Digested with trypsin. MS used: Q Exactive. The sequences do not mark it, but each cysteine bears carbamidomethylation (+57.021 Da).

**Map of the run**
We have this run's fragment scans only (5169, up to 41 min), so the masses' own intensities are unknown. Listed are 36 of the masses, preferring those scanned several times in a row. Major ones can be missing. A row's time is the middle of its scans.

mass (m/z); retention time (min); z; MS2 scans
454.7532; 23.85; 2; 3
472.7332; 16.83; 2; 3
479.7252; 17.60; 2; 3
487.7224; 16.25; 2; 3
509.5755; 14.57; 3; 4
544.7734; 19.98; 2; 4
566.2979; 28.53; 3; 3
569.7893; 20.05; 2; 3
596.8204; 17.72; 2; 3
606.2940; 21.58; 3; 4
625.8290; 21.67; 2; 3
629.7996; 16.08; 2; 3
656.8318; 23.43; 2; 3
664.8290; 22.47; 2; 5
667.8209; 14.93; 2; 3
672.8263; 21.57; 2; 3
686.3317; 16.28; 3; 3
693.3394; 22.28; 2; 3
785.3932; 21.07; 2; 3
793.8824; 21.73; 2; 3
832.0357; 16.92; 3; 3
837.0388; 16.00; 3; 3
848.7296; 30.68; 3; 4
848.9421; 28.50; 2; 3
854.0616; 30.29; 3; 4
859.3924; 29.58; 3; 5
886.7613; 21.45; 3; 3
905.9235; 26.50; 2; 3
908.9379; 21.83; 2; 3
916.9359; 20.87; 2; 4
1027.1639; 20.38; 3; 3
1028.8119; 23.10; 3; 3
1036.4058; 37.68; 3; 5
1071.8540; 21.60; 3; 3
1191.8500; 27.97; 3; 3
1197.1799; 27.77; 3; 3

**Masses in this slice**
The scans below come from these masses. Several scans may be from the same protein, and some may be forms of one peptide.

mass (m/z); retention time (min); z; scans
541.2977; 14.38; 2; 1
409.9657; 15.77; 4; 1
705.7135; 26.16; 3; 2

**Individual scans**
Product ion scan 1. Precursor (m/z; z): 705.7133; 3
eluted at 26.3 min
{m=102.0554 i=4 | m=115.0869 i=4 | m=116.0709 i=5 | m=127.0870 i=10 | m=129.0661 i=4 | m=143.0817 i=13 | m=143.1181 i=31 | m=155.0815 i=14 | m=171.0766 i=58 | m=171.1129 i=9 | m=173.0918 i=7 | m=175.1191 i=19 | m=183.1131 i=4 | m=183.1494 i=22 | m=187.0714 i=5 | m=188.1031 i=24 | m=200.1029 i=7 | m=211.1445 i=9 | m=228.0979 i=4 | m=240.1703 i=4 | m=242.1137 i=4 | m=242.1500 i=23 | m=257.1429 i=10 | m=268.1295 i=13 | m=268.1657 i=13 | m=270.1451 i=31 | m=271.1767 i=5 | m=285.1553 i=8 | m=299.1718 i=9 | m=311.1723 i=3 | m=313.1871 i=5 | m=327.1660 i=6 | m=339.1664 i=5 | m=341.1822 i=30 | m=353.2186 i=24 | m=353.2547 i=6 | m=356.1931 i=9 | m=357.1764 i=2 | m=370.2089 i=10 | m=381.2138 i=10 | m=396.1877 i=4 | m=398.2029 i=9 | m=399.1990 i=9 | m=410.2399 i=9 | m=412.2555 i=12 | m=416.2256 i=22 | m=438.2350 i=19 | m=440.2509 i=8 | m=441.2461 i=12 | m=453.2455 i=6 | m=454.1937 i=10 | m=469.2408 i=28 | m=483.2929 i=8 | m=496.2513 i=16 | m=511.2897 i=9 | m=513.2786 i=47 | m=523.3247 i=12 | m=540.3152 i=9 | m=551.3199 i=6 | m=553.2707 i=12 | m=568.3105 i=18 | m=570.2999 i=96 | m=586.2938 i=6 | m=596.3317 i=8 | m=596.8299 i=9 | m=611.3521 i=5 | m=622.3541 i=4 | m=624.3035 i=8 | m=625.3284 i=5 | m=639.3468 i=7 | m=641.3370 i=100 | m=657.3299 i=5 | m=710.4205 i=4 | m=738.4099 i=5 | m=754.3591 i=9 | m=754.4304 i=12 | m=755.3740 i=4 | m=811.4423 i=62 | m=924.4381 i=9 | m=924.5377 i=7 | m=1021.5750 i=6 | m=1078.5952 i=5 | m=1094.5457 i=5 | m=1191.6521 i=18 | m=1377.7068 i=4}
Peak identities:
m/z 175.1191: y1 +R
m/z 641.3370: y7
m/z 754.4304: y8 +I
m/z 924.5377: y10 +IG
m/z 1021.5750: y11 +P
m/z 1078.5952: y12 +G
m/z 171.1129: b2 +GI
m/z 268.1657: b3 +P
m/z 511.2897: b6 +GVS
m/z 568.3105: b7 +G
m/z 811.4423: b10 +SVG
m/z 1094.5457: b13 +EPG
m/z 624.3035: y7-NH3
m/z 143.1181: a2
m/z 240.1703: a3
m/z 483.2929: a6
m/z 540.3152: a7
m/z 242.1137: int(SGP)
m/z 339.1664: int(SGPP)
m/z 341.1822: int(PGVS)
m/z 398.2029: int(PGVSG)
m/z 102.0554: imm E
Peptide: GIPGVSGSVGEPGPIGISGPPGAR
P(correct): 0.90

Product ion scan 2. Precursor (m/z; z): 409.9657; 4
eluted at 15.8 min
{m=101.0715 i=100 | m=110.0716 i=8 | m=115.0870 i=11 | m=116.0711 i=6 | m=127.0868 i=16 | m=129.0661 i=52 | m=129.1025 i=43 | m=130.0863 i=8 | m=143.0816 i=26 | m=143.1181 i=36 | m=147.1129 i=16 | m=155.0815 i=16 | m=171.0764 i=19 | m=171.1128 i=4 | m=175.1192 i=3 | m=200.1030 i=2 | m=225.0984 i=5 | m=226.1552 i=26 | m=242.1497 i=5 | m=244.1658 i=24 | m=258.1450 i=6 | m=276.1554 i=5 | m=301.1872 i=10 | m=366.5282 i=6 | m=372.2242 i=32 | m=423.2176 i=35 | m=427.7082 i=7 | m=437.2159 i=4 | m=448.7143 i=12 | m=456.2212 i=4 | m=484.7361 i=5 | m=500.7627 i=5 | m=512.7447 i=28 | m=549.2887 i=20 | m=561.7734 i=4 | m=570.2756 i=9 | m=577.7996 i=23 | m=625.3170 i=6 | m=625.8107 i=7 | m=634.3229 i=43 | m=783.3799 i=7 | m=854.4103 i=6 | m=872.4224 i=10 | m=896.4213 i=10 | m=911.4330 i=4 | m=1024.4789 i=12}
Peak identities:
m/z 147.1129: y1 +K
m/z 244.1658: y2 +P
m/z 301.1872: y3 +G
m/z 634.3229: y13++
m/z 423.2176: y13+++
m/z 129.0661: b2 +GA
m/z 200.1030: b3 +A
m/z 625.3170: b14++
m/z 129.1025: y1-H2O
m/z 130.0863: y1-NH3
m/z 226.1552: y2-H2O
m/z 625.8107: y13-NH3++
m/z 101.0715: a2
m/z 115.0870: int(AA-CO)
m/z 127.0868: int(PG-CO)
m/z 143.0816: int(AA)
m/z 143.1181: int(GI-CO)
m/z 155.0815: int(PG)
m/z 171.1128: int(GI)
m/z 242.1497: int(AGI)
Peptide: GAAGIPGPKGDRGDSGPK
P(correct): 0.90

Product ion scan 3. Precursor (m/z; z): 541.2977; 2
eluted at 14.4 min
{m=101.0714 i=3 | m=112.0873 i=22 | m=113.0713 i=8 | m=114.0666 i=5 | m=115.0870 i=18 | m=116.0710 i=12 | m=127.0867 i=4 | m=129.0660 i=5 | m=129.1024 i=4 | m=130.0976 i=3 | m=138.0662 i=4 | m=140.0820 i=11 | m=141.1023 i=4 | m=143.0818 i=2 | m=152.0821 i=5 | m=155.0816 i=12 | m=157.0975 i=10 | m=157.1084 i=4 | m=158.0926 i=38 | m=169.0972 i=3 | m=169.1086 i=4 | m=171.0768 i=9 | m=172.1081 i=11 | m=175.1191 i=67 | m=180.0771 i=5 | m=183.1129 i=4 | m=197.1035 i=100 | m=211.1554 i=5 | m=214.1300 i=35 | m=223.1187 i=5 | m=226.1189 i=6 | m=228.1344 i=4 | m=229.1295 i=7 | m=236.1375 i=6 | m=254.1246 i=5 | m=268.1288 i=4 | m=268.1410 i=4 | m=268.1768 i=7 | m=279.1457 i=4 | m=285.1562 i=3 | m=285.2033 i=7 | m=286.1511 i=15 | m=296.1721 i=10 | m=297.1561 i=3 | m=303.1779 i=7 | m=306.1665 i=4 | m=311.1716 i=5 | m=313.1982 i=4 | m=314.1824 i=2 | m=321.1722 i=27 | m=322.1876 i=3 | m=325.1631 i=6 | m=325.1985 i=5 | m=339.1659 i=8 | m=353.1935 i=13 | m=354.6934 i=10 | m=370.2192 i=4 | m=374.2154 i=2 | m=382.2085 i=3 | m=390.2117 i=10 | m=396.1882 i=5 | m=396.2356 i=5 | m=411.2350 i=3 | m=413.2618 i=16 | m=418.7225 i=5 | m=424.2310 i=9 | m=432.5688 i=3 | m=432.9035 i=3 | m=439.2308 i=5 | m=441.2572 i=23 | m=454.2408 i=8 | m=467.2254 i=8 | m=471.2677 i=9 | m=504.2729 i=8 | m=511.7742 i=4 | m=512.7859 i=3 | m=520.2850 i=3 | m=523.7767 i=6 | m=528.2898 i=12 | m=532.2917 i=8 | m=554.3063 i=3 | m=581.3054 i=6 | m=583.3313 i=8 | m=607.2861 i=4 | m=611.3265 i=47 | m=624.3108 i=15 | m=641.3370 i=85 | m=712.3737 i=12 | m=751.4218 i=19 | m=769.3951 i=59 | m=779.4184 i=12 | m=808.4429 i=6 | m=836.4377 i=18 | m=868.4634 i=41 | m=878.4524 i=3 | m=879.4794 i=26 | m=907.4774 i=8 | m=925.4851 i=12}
Peak identities:
m/z 175.1191: y1 +R
m/z 390.2117: y4 +AGS
m/z 641.3370: y7 +PGP
m/z 321.1722: y7++
m/z 712.3737: y8 +A
m/z 769.3951: y9 +G
m/z 868.4634: y10 +V
m/z 512.7859: y11++ +R
m/z 214.1300: b2 +GR
m/z 313.1982: b3 +V
m/z 370.2192: b4 +G
m/z 441.2572: b5 +A
m/z 907.4774: b11
m/z 454.2408: b11++
m/z 157.1084: y1-H2O
m/z 158.0926: y1-NH3
m/z 624.3108: y7-NH3
m/z 504.2729: y11-NH3++
m/z 197.1035: b2-NH3
m/z 296.1721: b3-NH3
m/z 353.1935: b4-NH3
m/z 424.2310: b5-NH3
m/z 285.2033: a3
m/z 413.2618: a5
m/z 879.4794: a11
m/z 532.2917: p-H2O++
m/z 101.0714: int(GA-CO)
m/z 127.0867: int(PG-CO)
m/z 129.0660: int(GA)
m/z 129.1024: int(VG-CO)
m/z 141.1023: int(AP-CO)
m/z 155.0816: int(PG)
m/z 157.0975: int(VG)
m/z 169.0972: int(AP)
m/z 226.1189: int(GAP)
m/z 228.1344: int(VGA)
m/z 467.2254: int(PGPAGS)
m/z 112.0873: imm R-NH3
Peptide: GRVGAPGPAGSR
P(correct): 0.99

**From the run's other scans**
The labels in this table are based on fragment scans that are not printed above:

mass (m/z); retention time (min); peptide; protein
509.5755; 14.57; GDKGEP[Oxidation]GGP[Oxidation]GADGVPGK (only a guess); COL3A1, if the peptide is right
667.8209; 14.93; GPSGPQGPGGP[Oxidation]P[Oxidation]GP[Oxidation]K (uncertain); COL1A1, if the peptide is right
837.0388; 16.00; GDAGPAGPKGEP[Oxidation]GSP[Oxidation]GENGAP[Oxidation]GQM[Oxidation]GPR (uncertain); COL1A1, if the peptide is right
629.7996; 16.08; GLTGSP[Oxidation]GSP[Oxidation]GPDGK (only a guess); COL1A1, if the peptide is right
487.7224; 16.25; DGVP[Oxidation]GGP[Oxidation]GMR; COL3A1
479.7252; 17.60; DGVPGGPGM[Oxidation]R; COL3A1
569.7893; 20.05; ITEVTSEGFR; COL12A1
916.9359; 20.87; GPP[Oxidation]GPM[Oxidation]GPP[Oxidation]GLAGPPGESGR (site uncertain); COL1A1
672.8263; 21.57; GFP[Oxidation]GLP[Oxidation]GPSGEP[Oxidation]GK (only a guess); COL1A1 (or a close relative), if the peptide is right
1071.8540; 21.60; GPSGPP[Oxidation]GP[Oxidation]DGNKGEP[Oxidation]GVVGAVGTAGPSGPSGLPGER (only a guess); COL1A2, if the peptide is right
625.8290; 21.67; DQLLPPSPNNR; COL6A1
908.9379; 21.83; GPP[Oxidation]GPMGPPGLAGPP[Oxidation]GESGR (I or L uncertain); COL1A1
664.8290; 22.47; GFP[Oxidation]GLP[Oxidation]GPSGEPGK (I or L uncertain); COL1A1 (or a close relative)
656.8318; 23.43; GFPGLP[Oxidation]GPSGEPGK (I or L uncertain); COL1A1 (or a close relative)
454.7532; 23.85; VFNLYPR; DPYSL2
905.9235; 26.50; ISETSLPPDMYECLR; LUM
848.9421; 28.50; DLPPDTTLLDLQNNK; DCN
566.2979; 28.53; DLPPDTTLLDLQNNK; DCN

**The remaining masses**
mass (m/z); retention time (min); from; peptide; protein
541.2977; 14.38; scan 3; GRVGAPGPAGSR; -
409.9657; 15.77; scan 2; GAAGIPGPKGDRGDSGPK; -
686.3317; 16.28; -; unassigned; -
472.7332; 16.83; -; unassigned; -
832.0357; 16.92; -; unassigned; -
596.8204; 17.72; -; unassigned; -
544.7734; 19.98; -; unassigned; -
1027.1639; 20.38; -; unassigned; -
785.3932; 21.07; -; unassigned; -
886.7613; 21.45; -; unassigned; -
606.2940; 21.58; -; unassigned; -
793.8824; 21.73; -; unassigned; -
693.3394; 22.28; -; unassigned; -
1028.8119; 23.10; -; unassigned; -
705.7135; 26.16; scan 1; GIPGVSGSVGEPGPIGISGPPGAR; -
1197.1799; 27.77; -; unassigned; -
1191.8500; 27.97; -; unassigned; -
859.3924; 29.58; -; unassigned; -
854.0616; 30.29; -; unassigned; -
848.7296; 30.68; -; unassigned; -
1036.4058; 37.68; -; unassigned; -